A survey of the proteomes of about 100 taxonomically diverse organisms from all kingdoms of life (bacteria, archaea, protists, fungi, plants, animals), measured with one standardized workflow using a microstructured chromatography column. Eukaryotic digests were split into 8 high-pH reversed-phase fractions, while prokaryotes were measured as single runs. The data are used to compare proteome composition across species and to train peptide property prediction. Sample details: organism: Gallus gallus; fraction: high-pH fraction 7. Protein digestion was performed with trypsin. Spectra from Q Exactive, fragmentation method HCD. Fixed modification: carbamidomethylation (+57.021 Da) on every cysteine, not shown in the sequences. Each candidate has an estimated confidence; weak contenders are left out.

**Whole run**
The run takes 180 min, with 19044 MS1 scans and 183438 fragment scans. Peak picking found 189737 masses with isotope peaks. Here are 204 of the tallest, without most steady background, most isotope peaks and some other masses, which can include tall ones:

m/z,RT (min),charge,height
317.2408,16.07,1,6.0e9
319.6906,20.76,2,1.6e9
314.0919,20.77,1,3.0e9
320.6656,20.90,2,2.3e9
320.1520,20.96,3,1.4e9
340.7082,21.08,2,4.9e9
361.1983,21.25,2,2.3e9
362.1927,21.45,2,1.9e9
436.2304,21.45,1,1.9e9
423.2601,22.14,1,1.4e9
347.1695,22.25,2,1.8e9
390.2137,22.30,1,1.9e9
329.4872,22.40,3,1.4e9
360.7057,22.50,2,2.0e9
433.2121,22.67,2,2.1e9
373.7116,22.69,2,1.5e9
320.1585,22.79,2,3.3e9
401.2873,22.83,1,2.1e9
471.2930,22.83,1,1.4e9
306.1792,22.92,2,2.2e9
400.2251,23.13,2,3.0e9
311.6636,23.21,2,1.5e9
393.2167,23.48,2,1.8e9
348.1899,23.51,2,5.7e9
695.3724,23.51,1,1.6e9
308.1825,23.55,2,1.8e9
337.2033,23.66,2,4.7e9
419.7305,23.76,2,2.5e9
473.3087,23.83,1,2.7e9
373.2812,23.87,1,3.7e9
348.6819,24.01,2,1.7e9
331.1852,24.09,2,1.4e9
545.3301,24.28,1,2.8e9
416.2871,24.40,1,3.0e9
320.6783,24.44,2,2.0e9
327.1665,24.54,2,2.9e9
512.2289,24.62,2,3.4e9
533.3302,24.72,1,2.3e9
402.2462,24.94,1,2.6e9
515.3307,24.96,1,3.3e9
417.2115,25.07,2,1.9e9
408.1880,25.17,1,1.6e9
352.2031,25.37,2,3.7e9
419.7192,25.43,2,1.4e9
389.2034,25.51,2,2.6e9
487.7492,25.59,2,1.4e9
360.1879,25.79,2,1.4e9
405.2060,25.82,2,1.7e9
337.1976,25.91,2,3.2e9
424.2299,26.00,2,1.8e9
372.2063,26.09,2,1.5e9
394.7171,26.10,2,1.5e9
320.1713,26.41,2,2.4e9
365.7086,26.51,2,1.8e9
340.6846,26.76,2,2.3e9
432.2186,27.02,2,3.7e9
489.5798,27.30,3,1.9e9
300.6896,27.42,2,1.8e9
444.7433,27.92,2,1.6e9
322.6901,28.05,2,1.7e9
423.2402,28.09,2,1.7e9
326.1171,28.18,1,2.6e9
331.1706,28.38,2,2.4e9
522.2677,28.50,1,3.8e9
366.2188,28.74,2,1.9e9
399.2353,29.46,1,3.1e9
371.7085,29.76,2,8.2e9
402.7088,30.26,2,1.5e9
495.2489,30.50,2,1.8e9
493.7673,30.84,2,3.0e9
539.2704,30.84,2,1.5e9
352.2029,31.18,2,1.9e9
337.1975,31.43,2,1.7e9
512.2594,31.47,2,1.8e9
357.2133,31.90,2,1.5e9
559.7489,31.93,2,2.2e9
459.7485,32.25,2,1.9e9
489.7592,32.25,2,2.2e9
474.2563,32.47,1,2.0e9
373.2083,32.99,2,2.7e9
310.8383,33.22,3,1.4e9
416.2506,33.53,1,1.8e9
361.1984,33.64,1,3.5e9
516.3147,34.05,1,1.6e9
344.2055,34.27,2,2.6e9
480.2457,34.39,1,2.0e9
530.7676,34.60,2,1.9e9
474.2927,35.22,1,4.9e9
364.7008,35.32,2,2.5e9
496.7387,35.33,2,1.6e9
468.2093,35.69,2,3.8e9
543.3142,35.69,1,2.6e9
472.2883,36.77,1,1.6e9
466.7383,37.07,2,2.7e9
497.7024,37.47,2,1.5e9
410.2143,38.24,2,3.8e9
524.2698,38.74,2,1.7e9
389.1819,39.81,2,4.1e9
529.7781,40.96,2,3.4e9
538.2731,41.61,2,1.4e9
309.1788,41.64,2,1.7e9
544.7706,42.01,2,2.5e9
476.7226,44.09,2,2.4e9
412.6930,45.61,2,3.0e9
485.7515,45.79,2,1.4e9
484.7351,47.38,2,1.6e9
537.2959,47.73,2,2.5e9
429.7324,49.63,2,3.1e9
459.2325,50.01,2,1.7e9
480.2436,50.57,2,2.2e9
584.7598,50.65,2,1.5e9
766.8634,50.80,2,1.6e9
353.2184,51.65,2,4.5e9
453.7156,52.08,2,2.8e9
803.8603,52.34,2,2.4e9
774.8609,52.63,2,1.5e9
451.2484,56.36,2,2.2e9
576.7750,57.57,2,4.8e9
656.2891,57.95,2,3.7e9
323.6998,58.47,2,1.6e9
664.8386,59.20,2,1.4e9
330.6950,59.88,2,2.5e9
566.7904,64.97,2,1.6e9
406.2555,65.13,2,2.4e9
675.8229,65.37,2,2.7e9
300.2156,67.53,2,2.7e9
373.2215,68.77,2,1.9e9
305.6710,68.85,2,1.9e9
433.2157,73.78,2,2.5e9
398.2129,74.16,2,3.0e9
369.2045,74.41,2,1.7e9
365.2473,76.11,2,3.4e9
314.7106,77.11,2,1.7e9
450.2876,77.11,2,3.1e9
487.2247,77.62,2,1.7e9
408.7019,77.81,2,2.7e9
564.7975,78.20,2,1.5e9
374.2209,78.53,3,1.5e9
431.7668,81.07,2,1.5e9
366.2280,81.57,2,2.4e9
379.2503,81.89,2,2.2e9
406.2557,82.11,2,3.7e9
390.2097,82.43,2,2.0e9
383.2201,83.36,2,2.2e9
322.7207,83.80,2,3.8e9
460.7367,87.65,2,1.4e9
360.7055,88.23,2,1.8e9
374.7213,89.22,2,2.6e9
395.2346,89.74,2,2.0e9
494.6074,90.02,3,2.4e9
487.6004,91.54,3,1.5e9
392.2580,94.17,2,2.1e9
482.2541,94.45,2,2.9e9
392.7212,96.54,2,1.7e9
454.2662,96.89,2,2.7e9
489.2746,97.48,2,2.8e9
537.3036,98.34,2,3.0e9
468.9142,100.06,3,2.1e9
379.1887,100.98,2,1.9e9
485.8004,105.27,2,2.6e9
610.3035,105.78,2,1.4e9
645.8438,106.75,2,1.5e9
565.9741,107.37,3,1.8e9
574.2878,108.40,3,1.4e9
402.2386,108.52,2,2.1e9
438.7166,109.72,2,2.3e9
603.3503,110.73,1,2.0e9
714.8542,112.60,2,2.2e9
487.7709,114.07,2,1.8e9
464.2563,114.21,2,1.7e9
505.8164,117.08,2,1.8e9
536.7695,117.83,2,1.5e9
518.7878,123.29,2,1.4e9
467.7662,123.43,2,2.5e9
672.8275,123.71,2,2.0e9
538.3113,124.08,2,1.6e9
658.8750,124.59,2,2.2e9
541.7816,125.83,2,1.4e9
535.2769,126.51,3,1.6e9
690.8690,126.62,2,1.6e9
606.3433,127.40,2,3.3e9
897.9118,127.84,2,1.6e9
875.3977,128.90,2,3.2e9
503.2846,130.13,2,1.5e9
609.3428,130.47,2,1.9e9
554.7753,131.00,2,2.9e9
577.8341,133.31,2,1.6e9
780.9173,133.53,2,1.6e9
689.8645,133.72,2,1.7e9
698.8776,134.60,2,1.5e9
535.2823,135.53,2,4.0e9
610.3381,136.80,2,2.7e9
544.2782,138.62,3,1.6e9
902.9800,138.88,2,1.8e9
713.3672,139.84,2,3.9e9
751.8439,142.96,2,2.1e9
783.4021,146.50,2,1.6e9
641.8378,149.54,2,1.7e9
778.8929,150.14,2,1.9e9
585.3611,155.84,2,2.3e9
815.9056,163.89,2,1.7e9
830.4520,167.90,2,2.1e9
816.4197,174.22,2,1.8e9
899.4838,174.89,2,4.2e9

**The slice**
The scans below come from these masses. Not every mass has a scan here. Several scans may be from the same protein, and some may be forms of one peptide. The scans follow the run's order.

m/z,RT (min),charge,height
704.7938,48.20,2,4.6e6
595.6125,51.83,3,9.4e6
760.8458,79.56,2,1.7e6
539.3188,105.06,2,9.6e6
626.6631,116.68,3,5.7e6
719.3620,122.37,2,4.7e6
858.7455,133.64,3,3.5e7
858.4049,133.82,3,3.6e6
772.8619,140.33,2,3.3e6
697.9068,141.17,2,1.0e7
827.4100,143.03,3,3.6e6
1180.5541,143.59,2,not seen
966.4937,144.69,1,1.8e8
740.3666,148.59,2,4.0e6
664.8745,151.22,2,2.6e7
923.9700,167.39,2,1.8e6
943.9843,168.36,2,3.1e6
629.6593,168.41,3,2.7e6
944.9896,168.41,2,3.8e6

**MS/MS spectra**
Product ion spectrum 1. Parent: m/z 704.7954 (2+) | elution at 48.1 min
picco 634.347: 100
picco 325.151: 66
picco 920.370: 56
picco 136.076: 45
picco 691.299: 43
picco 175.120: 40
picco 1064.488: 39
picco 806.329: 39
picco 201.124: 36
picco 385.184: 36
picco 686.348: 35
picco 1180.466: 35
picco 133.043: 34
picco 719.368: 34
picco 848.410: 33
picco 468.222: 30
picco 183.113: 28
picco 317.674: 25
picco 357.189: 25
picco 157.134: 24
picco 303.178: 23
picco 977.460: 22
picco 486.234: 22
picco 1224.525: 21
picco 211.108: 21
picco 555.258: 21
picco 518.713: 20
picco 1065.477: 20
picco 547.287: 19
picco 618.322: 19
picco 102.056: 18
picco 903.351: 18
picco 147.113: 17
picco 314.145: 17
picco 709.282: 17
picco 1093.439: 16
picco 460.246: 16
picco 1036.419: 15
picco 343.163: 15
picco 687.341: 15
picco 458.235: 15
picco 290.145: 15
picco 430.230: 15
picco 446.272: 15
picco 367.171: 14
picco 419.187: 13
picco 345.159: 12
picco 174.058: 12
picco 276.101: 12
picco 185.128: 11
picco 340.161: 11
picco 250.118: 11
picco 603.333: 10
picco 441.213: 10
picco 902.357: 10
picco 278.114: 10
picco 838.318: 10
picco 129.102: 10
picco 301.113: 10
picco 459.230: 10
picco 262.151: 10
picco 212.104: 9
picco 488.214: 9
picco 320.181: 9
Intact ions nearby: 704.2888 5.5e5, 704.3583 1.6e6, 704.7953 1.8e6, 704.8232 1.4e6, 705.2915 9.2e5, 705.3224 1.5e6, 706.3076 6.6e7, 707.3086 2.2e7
Plausible peptides:
1. EVSGPTEMCDQR (prob. 0.99)
Source protein: Utrophin (UTRN, A0A8V0XEV5)
Peaks accounted for: y1 175.12, y2 303.18, y5 709.28, y6 838.32, y8 1036.42, y8++ 518.71, y9 1093.44, y10 1180.47, b2-H2O 211.11, a1 102.06, a2 201.12, imm. C(cam) 133.04

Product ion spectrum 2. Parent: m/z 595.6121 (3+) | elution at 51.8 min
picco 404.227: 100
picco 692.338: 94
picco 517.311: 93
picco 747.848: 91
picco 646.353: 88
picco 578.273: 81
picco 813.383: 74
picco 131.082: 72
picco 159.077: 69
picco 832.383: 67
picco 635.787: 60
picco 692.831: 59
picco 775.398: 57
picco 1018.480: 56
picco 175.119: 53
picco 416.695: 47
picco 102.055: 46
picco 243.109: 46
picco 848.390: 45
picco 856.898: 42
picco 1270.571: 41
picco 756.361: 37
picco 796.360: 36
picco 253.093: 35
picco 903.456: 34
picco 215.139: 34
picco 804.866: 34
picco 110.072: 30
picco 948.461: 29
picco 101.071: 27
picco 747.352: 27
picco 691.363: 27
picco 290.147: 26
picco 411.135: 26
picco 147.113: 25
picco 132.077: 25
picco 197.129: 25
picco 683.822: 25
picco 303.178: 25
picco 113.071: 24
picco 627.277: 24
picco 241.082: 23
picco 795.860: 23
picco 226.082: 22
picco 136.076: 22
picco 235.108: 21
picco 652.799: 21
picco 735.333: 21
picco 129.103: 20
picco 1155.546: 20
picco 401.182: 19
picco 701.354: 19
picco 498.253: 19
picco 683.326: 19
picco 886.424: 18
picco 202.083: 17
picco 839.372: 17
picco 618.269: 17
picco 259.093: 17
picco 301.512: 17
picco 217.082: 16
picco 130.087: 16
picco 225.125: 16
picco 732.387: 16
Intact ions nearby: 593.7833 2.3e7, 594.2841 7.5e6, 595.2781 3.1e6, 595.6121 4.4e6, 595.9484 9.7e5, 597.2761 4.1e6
Plausible peptides:
1. ASNQIDHDQEELTQR isolated at M+1 (prob. 0.99)
Source protein: Utrophin (UTRN, A0A8V0XEV5)
Peaks accounted for: y1 175.12, y2 303.18, y3 404.23, y4 517.31, y5 646.35, y6 775.40, y7 903.46, y8 1018.48, y9 1155.55, y9++ 578.27, y10 1270.57, y10++ 635.79, y12++ 756.36, y13++ 813.38, y14++ 856.90, b2 159.08, b4 401.18, y7-NH3 886.42, y10-NH3++ 627.28, y11-H2O++ 683.33, y11-NH3++ 683.82, y12-H2O++ 747.35, y12-NH3++ 747.85, y13-NH3++ 804.87, y14-NH3++ 848.39, b14-H2O++ 796.36, a2 131.08, LT-H2O internal 197.13, SN internal 202.08, LT internal 215.14, EE-H2O internal 241.08, NQ internal 243.11, DH internal 253.09, EE internal 259.09, imm. Q 101.07, imm. E 102.06, imm. H 110.07

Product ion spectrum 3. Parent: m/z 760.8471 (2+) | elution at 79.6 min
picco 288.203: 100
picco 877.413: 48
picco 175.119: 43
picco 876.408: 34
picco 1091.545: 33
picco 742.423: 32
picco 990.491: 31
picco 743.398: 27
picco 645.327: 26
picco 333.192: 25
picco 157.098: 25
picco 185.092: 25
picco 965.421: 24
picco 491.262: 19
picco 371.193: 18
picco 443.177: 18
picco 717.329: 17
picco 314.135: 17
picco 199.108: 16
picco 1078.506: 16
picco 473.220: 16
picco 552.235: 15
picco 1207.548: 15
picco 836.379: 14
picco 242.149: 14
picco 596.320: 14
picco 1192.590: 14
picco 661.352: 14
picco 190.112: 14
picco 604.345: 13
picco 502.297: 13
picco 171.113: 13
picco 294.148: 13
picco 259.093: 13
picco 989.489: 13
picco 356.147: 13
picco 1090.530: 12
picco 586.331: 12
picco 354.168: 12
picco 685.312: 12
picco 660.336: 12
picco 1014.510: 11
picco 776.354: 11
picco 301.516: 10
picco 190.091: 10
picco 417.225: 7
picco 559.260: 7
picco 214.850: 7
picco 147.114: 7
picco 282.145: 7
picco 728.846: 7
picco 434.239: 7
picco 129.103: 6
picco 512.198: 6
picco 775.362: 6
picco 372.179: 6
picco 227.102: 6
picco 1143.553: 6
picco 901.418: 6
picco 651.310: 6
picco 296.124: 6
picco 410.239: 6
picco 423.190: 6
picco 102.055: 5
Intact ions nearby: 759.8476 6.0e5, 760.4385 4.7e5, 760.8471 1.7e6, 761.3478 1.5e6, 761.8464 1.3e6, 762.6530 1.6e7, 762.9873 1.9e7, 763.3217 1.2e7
Plausible peptides:
1. SPEELENAVEEM[Oxidation]K (prob. 0.90)
Source protein: Utrophin (UTRN, A0A8V0XEV5)
Peaks accounted for: y1 147.11, y2 294.15, y3 423.19, y4 552.24, y5 651.31, y7 836.38, y8 965.42, y9 1078.51, y10 1207.55, y12++ 717.33, b2 185.09, b3 314.14, b4 443.18, b6 685.31, y1-H2O 129.10, y9-CH4SO 1014.51, y10-CH4SO 1143.55, b3-H2O 296.12, a2 157.10, precursor-CH4SO++ 728.85, EEL-H2O internal 354.17, PEE internal 356.15, EEL internal 372.18, imm. E 102.06

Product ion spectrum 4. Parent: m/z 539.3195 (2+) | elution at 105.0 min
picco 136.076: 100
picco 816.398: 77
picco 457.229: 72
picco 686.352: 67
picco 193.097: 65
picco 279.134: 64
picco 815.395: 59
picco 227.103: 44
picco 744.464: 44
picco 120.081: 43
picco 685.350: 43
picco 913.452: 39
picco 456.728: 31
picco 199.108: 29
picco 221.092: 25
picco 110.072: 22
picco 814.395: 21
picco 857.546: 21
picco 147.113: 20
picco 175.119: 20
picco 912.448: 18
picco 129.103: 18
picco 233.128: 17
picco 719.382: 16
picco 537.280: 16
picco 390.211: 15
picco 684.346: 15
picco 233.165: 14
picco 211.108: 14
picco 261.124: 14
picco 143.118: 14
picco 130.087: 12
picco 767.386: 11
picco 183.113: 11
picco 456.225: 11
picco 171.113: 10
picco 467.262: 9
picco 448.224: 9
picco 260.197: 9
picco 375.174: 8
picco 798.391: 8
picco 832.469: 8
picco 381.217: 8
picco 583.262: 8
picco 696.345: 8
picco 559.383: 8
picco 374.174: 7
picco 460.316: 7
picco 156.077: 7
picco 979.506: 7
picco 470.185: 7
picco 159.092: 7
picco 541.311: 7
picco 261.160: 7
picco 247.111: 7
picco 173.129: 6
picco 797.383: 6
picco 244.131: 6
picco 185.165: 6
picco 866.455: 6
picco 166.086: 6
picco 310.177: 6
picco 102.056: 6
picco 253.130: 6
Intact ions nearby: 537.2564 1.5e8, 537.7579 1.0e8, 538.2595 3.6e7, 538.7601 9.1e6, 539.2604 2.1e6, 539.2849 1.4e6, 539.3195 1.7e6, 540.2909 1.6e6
Plausible peptides:
1. GYLGQVTVIK (prob. 0.95)
Source protein: SUMO-activating enzyme subunit 2 (UBA2, A0A8V0Y6B5)
Peaks accounted for: y1 147.11, y2 260.20, y4 460.32, y5 559.38, y7 744.46, y8 857.55, b2 221.09, y1-H2O 129.10, y1-NH3 130.09, a2 193.10, imm. Y 136.08

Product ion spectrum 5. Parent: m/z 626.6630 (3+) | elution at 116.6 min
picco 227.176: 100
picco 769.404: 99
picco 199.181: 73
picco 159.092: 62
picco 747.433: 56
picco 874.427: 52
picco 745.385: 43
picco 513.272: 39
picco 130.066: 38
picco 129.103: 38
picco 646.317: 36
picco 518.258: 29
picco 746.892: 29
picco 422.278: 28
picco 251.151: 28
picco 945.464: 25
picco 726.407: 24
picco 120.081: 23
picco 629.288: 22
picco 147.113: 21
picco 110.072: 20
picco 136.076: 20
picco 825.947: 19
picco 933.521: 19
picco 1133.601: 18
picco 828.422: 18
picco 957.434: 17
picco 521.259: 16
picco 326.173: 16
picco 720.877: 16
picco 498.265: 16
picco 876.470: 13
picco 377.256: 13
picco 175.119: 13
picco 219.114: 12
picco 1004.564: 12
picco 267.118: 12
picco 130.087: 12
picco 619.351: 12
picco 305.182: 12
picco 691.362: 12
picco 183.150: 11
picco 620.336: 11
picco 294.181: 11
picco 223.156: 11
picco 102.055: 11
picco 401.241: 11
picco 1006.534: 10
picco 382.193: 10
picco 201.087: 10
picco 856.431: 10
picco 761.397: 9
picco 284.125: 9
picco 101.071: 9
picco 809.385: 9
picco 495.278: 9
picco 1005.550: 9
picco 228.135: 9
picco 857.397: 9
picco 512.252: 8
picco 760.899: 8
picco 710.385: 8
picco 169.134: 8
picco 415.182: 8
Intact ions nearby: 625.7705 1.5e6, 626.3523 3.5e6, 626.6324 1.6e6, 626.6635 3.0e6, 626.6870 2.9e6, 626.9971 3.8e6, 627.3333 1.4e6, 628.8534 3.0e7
Plausible peptides:
1. KPPVPLDWAEVQNQEK (prob. 0.99)
Source protein: SUMO-activating enzyme subunit 2 (UBA2, A0A8V0Y6B5)
Peaks accounted for: y1 147.11, y4 518.26, y5 646.32, y6 745.39, y7 874.43, y8 945.46, b4 422.28, b8 933.52, b9 1004.56, b10 1133.60, y1-H2O 129.10, y1-NH3 130.09, y5-NH3 629.29, y7-NH3 857.40, PPV internal 294.18, PLD internal 326.17, PLDW internal 512.25, imm. Q 101.07, imm. E 102.06, imm. W 159.09

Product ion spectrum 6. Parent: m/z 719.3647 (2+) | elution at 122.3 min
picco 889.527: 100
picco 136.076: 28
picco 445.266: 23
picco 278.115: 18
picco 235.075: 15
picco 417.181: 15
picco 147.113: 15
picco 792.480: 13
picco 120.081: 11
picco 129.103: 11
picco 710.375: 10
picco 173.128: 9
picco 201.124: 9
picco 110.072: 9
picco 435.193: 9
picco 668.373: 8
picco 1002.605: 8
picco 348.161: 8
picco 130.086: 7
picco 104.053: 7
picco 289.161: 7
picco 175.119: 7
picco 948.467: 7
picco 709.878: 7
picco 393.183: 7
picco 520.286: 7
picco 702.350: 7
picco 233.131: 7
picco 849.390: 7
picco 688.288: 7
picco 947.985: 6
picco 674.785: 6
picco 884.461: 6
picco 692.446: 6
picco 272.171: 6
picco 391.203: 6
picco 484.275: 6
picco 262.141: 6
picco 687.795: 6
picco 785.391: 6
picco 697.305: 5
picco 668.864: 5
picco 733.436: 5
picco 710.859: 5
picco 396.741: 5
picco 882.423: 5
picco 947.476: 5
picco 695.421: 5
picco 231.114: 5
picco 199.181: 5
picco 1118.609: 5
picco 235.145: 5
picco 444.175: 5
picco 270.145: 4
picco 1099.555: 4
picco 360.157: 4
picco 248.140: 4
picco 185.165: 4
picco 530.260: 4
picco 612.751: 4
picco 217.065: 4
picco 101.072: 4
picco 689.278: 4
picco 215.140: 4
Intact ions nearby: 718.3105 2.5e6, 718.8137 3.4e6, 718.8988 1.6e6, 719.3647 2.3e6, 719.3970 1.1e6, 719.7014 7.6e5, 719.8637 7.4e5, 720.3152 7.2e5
Plausible peptides:
1. QFTLVM[Oxidation]NALDNR (prob. 0.90)
Source protein: SUMO-activating enzyme subunit 2 (UBA2, A0A8V0Y6B5)
Peaks accounted for: y1 175.12, y2 289.16, y6 702.35, y7 849.39, y8 948.47, y7-CH4SO 785.39, y8-CH4SO 884.46, b3-NH3 360.16, a1 101.07, a2 248.14, precursor-NH3++ 710.86, imm. M 104.05, imm. F 120.08

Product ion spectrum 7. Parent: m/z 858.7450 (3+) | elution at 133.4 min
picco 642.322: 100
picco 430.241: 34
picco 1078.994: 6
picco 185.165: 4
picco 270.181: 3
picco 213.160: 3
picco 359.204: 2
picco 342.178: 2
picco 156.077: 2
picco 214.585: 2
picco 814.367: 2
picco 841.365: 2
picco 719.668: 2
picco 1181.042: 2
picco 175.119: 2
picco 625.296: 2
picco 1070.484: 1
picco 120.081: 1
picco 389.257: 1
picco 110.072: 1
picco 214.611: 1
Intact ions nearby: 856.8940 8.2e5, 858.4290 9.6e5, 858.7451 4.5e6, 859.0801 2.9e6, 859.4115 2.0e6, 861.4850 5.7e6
Plausible peptides:
1. VLGFPCNQFGHQENATNEEILR isolated at M+1 (prob. 0.60)
2. none of these (prob. 0.40)
Source protein: Glutathione peroxidase 1 (GPX1, A0A8V1AGF3), if the peptide is right
Peaks accounted for: y1 175.12, y18++ 1078.99, y20++ 1181.04, b2 213.16, b3 270.18, y18-NH3++ 1070.48, a2 185.17, imm. H 110.07, imm. F 120.08

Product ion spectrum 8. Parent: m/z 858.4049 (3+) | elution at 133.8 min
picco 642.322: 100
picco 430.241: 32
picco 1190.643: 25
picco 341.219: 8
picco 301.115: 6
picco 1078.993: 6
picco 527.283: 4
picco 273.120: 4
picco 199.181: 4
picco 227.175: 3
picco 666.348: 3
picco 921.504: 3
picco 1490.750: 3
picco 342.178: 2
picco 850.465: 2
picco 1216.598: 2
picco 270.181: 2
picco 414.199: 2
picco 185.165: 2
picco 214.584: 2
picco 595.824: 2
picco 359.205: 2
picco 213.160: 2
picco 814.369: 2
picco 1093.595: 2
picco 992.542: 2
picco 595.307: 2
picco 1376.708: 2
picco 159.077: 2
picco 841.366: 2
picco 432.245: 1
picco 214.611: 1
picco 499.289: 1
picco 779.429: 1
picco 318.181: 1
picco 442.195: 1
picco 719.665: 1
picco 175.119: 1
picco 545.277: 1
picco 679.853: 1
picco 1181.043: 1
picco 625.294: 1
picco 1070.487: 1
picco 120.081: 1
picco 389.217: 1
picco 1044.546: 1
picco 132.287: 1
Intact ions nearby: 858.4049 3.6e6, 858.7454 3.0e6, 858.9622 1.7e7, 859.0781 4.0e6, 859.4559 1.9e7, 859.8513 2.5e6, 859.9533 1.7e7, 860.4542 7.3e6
Plausible peptides:
1. VLGFPCNQFGHQENATNEEILR (prob. 0.60)
2. none of these (prob. 0.40)
Source protein: Glutathione peroxidase 1 (GPX1, A0A8V1AGF3), if the peptide is right
Peaks accounted for: y1 175.12, y18++ 1078.99, y20++ 1181.04, b2 213.16, b3 270.18, y18-NH3++ 1070.49, a2 185.17, imm. F 120.08

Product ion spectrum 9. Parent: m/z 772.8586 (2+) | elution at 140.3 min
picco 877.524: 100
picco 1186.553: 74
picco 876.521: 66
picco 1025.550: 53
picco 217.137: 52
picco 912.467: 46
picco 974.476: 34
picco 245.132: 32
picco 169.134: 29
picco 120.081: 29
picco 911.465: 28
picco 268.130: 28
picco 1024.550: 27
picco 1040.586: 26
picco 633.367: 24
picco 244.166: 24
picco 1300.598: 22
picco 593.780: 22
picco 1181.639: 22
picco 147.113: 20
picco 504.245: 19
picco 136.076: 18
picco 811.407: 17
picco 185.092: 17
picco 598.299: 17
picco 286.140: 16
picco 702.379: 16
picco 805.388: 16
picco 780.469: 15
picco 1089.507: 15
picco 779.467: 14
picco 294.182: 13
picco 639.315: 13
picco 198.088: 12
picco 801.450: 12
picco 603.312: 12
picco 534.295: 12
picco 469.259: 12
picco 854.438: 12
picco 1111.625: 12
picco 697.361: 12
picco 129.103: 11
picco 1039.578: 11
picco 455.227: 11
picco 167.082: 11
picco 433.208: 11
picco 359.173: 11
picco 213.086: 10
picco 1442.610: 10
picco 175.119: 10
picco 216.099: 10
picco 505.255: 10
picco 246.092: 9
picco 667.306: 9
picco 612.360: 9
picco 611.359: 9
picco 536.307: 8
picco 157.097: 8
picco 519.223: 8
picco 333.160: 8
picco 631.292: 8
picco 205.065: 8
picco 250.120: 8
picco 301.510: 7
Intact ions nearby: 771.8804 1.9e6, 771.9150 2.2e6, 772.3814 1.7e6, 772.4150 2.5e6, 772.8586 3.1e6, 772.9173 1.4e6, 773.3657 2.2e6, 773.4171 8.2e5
Plausible peptides:
1. IMNPDYNVEFFR (prob. 0.90)
Source protein: SUMO-activating enzyme subunit 2 (UBA2, A0A8V0Y6B5)
Peaks accounted for: y1 175.12, y3 469.26, y4 598.30, y5 697.36, y6 811.41, y7 974.48, y8 1089.51, y9 1186.55, y9++ 593.78, y10 1300.60, b2 245.13, b3 359.17, a2 217.14, imm. F 120.08, imm. Y 136.08

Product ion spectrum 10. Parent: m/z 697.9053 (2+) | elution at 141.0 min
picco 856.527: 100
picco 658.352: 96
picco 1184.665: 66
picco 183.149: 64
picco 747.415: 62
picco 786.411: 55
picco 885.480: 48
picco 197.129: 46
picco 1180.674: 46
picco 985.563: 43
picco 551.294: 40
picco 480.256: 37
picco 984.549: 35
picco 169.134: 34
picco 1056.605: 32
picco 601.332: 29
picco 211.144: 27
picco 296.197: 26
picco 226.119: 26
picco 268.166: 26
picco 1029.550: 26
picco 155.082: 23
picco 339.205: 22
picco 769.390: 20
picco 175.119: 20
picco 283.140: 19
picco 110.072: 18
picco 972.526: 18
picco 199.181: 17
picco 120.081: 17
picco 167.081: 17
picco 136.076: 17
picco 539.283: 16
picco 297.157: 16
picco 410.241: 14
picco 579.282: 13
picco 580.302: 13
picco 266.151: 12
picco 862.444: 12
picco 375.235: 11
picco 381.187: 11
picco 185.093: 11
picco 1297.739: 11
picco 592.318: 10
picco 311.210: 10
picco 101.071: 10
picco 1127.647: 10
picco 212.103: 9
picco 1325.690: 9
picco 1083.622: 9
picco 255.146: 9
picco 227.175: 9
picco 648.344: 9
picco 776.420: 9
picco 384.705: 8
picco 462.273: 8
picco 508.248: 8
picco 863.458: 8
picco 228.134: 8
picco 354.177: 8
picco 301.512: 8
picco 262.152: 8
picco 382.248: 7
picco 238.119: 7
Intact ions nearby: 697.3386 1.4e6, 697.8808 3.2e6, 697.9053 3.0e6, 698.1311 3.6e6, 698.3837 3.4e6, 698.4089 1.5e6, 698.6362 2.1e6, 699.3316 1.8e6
Plausible peptides:
1. PLGAAEPLALSSLR (prob. 0.99)
Source protein: Glutathione peroxidase 1 (GPX1, A0A8V1AGF3)
Peaks accounted for: y1 175.12, y3 375.24, y4 462.27, y8 856.53, y9 985.56, y10 1056.61, y11 1127.65, y12 1184.67, y13 1297.74, b2 211.14, b3 268.17, b4 339.21, b5 410.24, b6 539.28, a2 183.15, a4 311.21, a5 382.25

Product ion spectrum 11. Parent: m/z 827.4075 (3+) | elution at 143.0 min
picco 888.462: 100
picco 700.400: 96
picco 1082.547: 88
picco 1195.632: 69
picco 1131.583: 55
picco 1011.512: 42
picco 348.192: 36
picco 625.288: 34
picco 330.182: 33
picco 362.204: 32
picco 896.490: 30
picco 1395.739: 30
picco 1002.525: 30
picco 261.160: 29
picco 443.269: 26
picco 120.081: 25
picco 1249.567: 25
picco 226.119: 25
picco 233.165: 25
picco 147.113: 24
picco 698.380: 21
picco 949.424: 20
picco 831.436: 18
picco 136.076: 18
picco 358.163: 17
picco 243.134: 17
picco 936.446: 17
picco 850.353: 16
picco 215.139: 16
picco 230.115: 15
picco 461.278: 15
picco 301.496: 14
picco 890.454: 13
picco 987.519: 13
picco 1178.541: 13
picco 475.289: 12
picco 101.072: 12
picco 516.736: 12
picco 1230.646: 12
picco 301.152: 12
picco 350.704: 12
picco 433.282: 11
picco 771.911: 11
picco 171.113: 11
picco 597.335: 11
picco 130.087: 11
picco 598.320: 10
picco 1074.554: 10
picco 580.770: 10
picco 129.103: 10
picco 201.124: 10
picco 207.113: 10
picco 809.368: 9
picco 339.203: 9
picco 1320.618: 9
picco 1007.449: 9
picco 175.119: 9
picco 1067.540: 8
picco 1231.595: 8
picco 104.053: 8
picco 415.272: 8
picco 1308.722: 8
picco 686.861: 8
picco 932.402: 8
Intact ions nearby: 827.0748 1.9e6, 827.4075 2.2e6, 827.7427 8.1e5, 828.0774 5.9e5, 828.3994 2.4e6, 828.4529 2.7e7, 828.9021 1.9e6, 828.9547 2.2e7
Plausible peptides:
1. LEDYSNQVTQAVGSVGMPQISQK isolated at M+1 (prob. 0.99)
Source protein: Utrophin (UTRN, A0A8V0XEV5)
Peaks accounted for: y1 147.11, y3 362.20, y4 475.29, y6 700.40, y6++ 350.70, y7 831.44, y8 888.46, y9 987.52, y10 1074.55, y11 1131.58, y12 1230.65, b2 243.13, b3 358.16, b7 850.35, b8 949.42, b10 1178.54, b11 1249.57, y1-H2O 129.10, y1-NH3 130.09, b8-NH3 932.40, a2 215.14, TQA internal 301.15, PQI internal 339.20, imm. Q 101.07, imm. M 104.05, imm. Y 136.08

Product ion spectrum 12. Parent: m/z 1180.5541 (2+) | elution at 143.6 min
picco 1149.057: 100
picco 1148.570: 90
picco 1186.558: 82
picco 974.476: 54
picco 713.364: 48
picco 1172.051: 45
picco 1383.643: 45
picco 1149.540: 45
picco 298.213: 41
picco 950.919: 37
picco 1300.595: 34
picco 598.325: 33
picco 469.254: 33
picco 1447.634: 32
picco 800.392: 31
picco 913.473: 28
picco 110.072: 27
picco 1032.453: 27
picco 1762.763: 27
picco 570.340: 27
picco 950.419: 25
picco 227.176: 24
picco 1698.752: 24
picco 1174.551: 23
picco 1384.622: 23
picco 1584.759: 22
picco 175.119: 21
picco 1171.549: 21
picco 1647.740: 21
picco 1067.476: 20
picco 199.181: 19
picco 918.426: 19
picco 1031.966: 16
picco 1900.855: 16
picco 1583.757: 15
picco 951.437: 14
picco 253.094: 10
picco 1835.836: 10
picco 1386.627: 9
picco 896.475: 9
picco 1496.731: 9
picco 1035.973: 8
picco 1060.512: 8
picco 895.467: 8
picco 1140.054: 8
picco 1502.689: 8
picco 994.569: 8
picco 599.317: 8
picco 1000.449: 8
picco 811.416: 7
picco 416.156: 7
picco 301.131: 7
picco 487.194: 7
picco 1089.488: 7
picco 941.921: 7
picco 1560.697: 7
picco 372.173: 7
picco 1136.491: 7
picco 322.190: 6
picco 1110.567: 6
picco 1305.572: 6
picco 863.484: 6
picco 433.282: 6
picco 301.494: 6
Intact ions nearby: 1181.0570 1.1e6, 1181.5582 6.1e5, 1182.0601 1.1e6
Against scan 9, the neutral mass is about 815.39 Da heavier. The peaks in common include scan 9's y1, y3, y6, y7, y8, y9 and y10. Moved by the same mass: scan 9's b2 to 1060.51 (b9 here), b3 to 1174.55 (b10 here).
Plausible peptides:
1. IIAYHDSIM[Oxidation]NPDYNVEFFR (prob. 0.99)
Source protein: SUMO-activating enzyme subunit 2 (UBA2, A0A8V0Y6B5)
Peaks accounted for: y1 175.12, y2 322.19, y3 469.25, y6 811.42, y7 974.48, y8 1089.49, y9 1186.56, y10 1300.60, y11 1447.63, y12 1560.70, y13 1647.74, y14 1762.76, y15++ 950.42, y16++ 1031.97, y17++ 1067.48, b2 227.18, b3 298.21, b5 598.33, b6 713.36, b7 800.39, b8 913.47, b9 1060.51, b10 1174.55, b12 1386.63, y13-CH4SO 1583.76, y15-CH4SO 1835.84, y15-CH4SO++ 918.43, y15-NH3++ 941.92, b8-H2O 895.47, a2 199.18, a5 570.34, precursor-H2O++ 1171.55, precursor-NH3++ 1172.05, HD internal 253.09, YH internal 301.13, YHD internal 416.16, AYHD internal 487.19, imm. H 110.07, b8-H2O M+1 896.48, y15++ M+1 950.92, y13-CH4SO M+1 1584.76

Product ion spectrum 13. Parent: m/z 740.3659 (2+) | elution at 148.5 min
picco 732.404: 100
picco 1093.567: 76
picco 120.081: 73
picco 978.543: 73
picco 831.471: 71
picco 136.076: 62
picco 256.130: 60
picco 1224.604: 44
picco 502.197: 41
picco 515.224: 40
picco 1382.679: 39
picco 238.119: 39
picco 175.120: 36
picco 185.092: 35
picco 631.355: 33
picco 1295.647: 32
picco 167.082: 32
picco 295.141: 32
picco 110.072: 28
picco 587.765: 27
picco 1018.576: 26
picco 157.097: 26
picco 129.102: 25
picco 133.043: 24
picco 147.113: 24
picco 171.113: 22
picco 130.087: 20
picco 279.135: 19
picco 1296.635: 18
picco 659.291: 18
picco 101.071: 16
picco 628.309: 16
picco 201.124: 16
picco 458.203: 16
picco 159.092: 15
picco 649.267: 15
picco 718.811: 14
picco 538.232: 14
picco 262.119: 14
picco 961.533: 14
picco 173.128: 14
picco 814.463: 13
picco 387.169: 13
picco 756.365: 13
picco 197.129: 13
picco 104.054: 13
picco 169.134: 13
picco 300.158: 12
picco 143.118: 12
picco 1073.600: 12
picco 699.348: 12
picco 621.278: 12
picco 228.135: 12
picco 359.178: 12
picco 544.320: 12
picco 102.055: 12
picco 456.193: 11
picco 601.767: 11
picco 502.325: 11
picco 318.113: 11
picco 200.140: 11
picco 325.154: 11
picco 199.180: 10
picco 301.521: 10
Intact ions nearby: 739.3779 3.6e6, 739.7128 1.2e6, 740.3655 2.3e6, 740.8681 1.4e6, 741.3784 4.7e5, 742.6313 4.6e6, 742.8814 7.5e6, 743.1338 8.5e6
Plausible peptides:
1. PSAMDFVTSAANLR (prob. 0.99)
Source protein: SUMO-activating enzyme subunit 2 (UBA2, A0A8V0Y6B5)
Peaks accounted for: y1 175.12, y5 544.32, y6 631.36, y7 732.40, y8 831.47, y9 978.54, y10 1093.57, y11 1224.60, y12 1295.65, y13 1382.68, b2 185.09, b3 256.13, b4 387.17, b5 502.20, b6 649.27, b2-H2O 167.08, b3-H2O 238.12, a2 157.10, a3 228.14, a4 359.18, VT-CO internal 173.13, VT internal 201.12, AMD internal 318.11, imm. M 104.05, imm. F 120.08

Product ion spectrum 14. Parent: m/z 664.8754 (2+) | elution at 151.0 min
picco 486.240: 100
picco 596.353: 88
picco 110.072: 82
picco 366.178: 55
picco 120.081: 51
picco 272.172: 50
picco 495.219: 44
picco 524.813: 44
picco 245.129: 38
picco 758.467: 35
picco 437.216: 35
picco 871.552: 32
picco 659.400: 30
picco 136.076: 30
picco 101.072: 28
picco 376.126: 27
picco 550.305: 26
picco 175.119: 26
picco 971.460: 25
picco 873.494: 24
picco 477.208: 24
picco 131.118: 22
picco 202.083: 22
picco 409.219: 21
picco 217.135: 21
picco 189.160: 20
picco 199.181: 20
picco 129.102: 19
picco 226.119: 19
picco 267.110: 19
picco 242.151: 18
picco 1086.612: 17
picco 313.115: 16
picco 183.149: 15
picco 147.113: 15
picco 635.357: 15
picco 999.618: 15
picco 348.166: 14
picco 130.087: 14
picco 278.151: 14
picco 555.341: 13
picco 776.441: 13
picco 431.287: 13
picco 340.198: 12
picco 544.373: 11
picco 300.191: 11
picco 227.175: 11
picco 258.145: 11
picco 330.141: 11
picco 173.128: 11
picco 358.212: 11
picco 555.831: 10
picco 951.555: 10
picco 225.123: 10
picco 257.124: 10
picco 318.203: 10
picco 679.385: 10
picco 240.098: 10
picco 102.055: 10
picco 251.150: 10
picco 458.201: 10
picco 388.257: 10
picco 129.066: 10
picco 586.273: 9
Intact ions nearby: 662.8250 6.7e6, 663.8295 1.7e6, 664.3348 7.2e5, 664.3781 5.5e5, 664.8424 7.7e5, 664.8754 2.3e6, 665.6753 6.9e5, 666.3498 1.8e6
Plausible peptides:
1. LQDDIELLLQK isolated at M+1 (prob. 0.30)
2. none of these (prob. 0.70)
Source protein: Glutathione peroxidase 1 (GPX1, A0A8V1AGF3), if the peptide is right
Peaks accounted for: y1 147.11, y3 388.26, y9 1086.61, b2 242.15, y1-H2O 129.10, y1-NH3 130.09, y2-NH3 258.15, b2-NH3 225.12, imm. Q 101.07, imm. E 102.06

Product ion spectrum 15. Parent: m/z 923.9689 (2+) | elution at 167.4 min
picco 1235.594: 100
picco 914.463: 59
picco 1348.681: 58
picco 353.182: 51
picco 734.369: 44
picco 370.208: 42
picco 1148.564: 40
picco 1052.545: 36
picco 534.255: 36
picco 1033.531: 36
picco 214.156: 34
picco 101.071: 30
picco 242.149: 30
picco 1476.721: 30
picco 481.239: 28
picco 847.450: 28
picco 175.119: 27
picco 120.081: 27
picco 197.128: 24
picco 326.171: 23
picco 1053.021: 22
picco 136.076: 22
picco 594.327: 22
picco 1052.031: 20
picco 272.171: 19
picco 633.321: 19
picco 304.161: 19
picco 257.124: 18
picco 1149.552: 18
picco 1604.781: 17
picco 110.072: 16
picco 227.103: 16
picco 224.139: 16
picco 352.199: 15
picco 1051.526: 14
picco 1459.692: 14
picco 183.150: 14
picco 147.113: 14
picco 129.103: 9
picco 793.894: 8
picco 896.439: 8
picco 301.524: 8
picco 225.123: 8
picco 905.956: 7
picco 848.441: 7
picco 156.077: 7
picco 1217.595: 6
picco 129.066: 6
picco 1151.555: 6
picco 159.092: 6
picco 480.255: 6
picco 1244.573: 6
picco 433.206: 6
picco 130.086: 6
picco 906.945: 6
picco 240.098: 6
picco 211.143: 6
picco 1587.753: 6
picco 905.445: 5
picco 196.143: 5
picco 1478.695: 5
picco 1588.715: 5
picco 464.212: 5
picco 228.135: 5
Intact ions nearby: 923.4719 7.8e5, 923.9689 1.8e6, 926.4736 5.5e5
Plausible peptides:
1. QLQQLSDWLTVTEER isolated at M+1 (prob. 0.99)
Source protein: Utrophin (UTRN, A0A8V0XEV5)
Peaks accounted for: y1 175.12, y2 304.16, y3 433.21, y4 534.26, y5 633.32, y6 734.37, y7 847.45, y8 1033.53, y9 1148.56, y10 1235.59, y11 1348.68, y12 1476.72, y13 1604.78, b2 242.15, b3 370.21, y10-H2O 1217.60, y12-NH3 1459.69, y13-NH3 1587.75, y13-H2O++ 793.89, b2-H2O 224.14, b2-NH3 225.12, b3-H2O 352.20, b3-NH3 353.18, b4-H2O 480.26, b4-NH3 481.24, b5-NH3 594.33, a1 101.07, a2 214.16, precursor-H2O++ 914.46, QQ internal 257.12, imm. W 159.09

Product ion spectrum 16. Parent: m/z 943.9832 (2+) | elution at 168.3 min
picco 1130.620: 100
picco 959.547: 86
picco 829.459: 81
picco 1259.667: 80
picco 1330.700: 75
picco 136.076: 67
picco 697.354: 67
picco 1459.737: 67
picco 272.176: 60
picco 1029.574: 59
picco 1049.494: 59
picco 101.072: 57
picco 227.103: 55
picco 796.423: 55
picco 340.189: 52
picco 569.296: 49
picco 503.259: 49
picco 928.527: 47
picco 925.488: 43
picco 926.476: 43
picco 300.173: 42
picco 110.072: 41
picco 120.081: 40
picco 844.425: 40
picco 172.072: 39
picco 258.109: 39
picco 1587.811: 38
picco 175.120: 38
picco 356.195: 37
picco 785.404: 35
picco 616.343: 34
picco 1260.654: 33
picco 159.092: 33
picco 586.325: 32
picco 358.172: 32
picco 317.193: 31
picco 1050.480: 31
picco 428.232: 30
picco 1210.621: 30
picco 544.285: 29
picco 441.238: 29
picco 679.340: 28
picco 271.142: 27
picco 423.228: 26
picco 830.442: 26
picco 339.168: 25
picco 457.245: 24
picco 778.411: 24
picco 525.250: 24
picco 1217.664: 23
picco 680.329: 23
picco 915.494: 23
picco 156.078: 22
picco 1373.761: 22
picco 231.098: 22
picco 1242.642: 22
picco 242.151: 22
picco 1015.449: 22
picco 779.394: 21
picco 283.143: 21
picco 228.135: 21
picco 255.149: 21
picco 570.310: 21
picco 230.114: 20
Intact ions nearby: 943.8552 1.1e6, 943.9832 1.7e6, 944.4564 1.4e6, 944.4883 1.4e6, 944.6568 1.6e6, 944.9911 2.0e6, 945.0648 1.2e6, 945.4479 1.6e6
Plausible peptides:
1. WLQEAETTVNVLADAAR (prob. 0.99)
Source protein: Utrophin (UTRN, A0A8V0XEV5)
Peaks accounted for: y1 175.12, y3 317.19, y5 503.26, y6 616.34, y8 829.46, y9 928.53, y10 1029.57, y11 1130.62, y12 1259.67, y13 1330.70, y14 1459.74, y15 1587.81, b2 300.17, b3 428.23, y12-NH3 1242.64, y15-H2O++ 785.40, a2 272.18, ADA internal 258.11, imm. Q 101.07, imm. W 159.09

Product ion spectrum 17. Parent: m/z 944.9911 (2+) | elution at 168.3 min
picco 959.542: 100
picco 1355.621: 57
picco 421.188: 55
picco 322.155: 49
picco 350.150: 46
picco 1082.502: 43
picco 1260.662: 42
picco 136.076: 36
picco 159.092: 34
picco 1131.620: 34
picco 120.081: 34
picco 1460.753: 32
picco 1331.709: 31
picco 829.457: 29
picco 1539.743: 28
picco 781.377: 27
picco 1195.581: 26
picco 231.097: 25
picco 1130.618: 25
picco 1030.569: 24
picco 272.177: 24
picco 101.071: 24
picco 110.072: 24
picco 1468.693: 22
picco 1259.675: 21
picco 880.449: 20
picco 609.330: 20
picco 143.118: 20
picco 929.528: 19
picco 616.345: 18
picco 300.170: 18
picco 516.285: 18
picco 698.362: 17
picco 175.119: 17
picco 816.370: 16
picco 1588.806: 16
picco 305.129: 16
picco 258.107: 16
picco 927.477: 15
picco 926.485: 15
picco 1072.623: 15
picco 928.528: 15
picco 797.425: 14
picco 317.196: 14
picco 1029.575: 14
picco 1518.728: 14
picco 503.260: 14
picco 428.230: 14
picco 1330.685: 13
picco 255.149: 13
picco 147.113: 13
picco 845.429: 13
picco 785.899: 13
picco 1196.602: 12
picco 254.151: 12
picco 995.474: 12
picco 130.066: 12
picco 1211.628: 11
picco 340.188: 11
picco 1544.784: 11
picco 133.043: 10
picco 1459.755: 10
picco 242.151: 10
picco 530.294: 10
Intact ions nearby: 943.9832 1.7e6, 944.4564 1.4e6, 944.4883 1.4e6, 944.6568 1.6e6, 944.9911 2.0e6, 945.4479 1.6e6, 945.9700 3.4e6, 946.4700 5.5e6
Plausible peptides:
1. WLQEAETTVNVLADAAR isolated at M+2 (prob. 0.99)
Source protein: Utrophin (UTRN, A0A8V0XEV5)
Peaks accounted for: y1 175.12, y3 317.20, y5 503.26, y6 616.35, y8 829.46, y9 928.53, y10 1029.58, y11 1130.62, y12 1259.68, y13 1330.69, y14 1459.76, b2 300.17, b3 428.23, y15-NH3++ 785.90, a2 272.18, imm. Q 101.07, imm. W 159.09, y9 M+1 929.53, y11 M+1 1131.62, y14 M+1 1460.75

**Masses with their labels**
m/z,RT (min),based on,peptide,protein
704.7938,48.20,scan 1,EVSGPTEMCDQR,UTRN
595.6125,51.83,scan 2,ASNQIDHDQEELTQR isolated at M+1,UTRN
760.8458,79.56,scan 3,SPEELENAVEEM[Oxidation]K,UTRN
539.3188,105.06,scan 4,GYLGQVTVIK,UBA2
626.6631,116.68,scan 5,KPPVPLDWAEVQNQEK,UBA2
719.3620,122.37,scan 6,QFTLVM[Oxidation]NALDNR,UBA2
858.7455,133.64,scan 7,VLGFPCNQFGHQENATNEEILR isolated at M+1 (uncertain),"GPX1, if the peptide is right"
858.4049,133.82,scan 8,VLGFPCNQFGHQENATNEEILR (uncertain),"GPX1, if the peptide is right"
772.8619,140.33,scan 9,IMNPDYNVEFFR,UBA2
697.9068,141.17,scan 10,PLGAAEPLALSSLR,GPX1
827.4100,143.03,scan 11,LEDYSNQVTQAVGSVGMPQISQK isolated at M+1,UTRN
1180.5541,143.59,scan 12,IIAYHDSIM[Oxidation]NPDYNVEFFR,UBA2
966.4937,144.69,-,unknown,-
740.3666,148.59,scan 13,PSAMDFVTSAANLR,UBA2
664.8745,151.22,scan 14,LQDDIELLLQK isolated at M+1 (only a guess),"GPX1, if the peptide is right"
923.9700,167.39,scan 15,QLQQLSDWLTVTEER isolated at M+1,UTRN
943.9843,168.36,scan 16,WLQEAETTVNVLADAAR,UTRN
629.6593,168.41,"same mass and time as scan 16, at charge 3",WLQEAETTVNVLADAAR,UTRN
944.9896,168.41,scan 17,WLQEAETTVNVLADAAR isolated at M+2,UTRN

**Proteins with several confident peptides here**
- Scans 1, 2, 3, 11, 15, 16 and 17: 6 peptides of Utrophin (UTRN, A0A8V0XEV5). These scans cover residues 427-441, 607-621, 629-651, 1154-1166, 2503-2519 and 3023-3034 of its 3476 residues.
- Scans 4, 5, 6, 9, 12 and 13: 6 peptides of SUMO-activating enzyme subunit 2 (UBA2, A0A8V0Y6B5). These scans cover residues 74-104, 128-137, 262-277 and 332-345 of its 622 residues.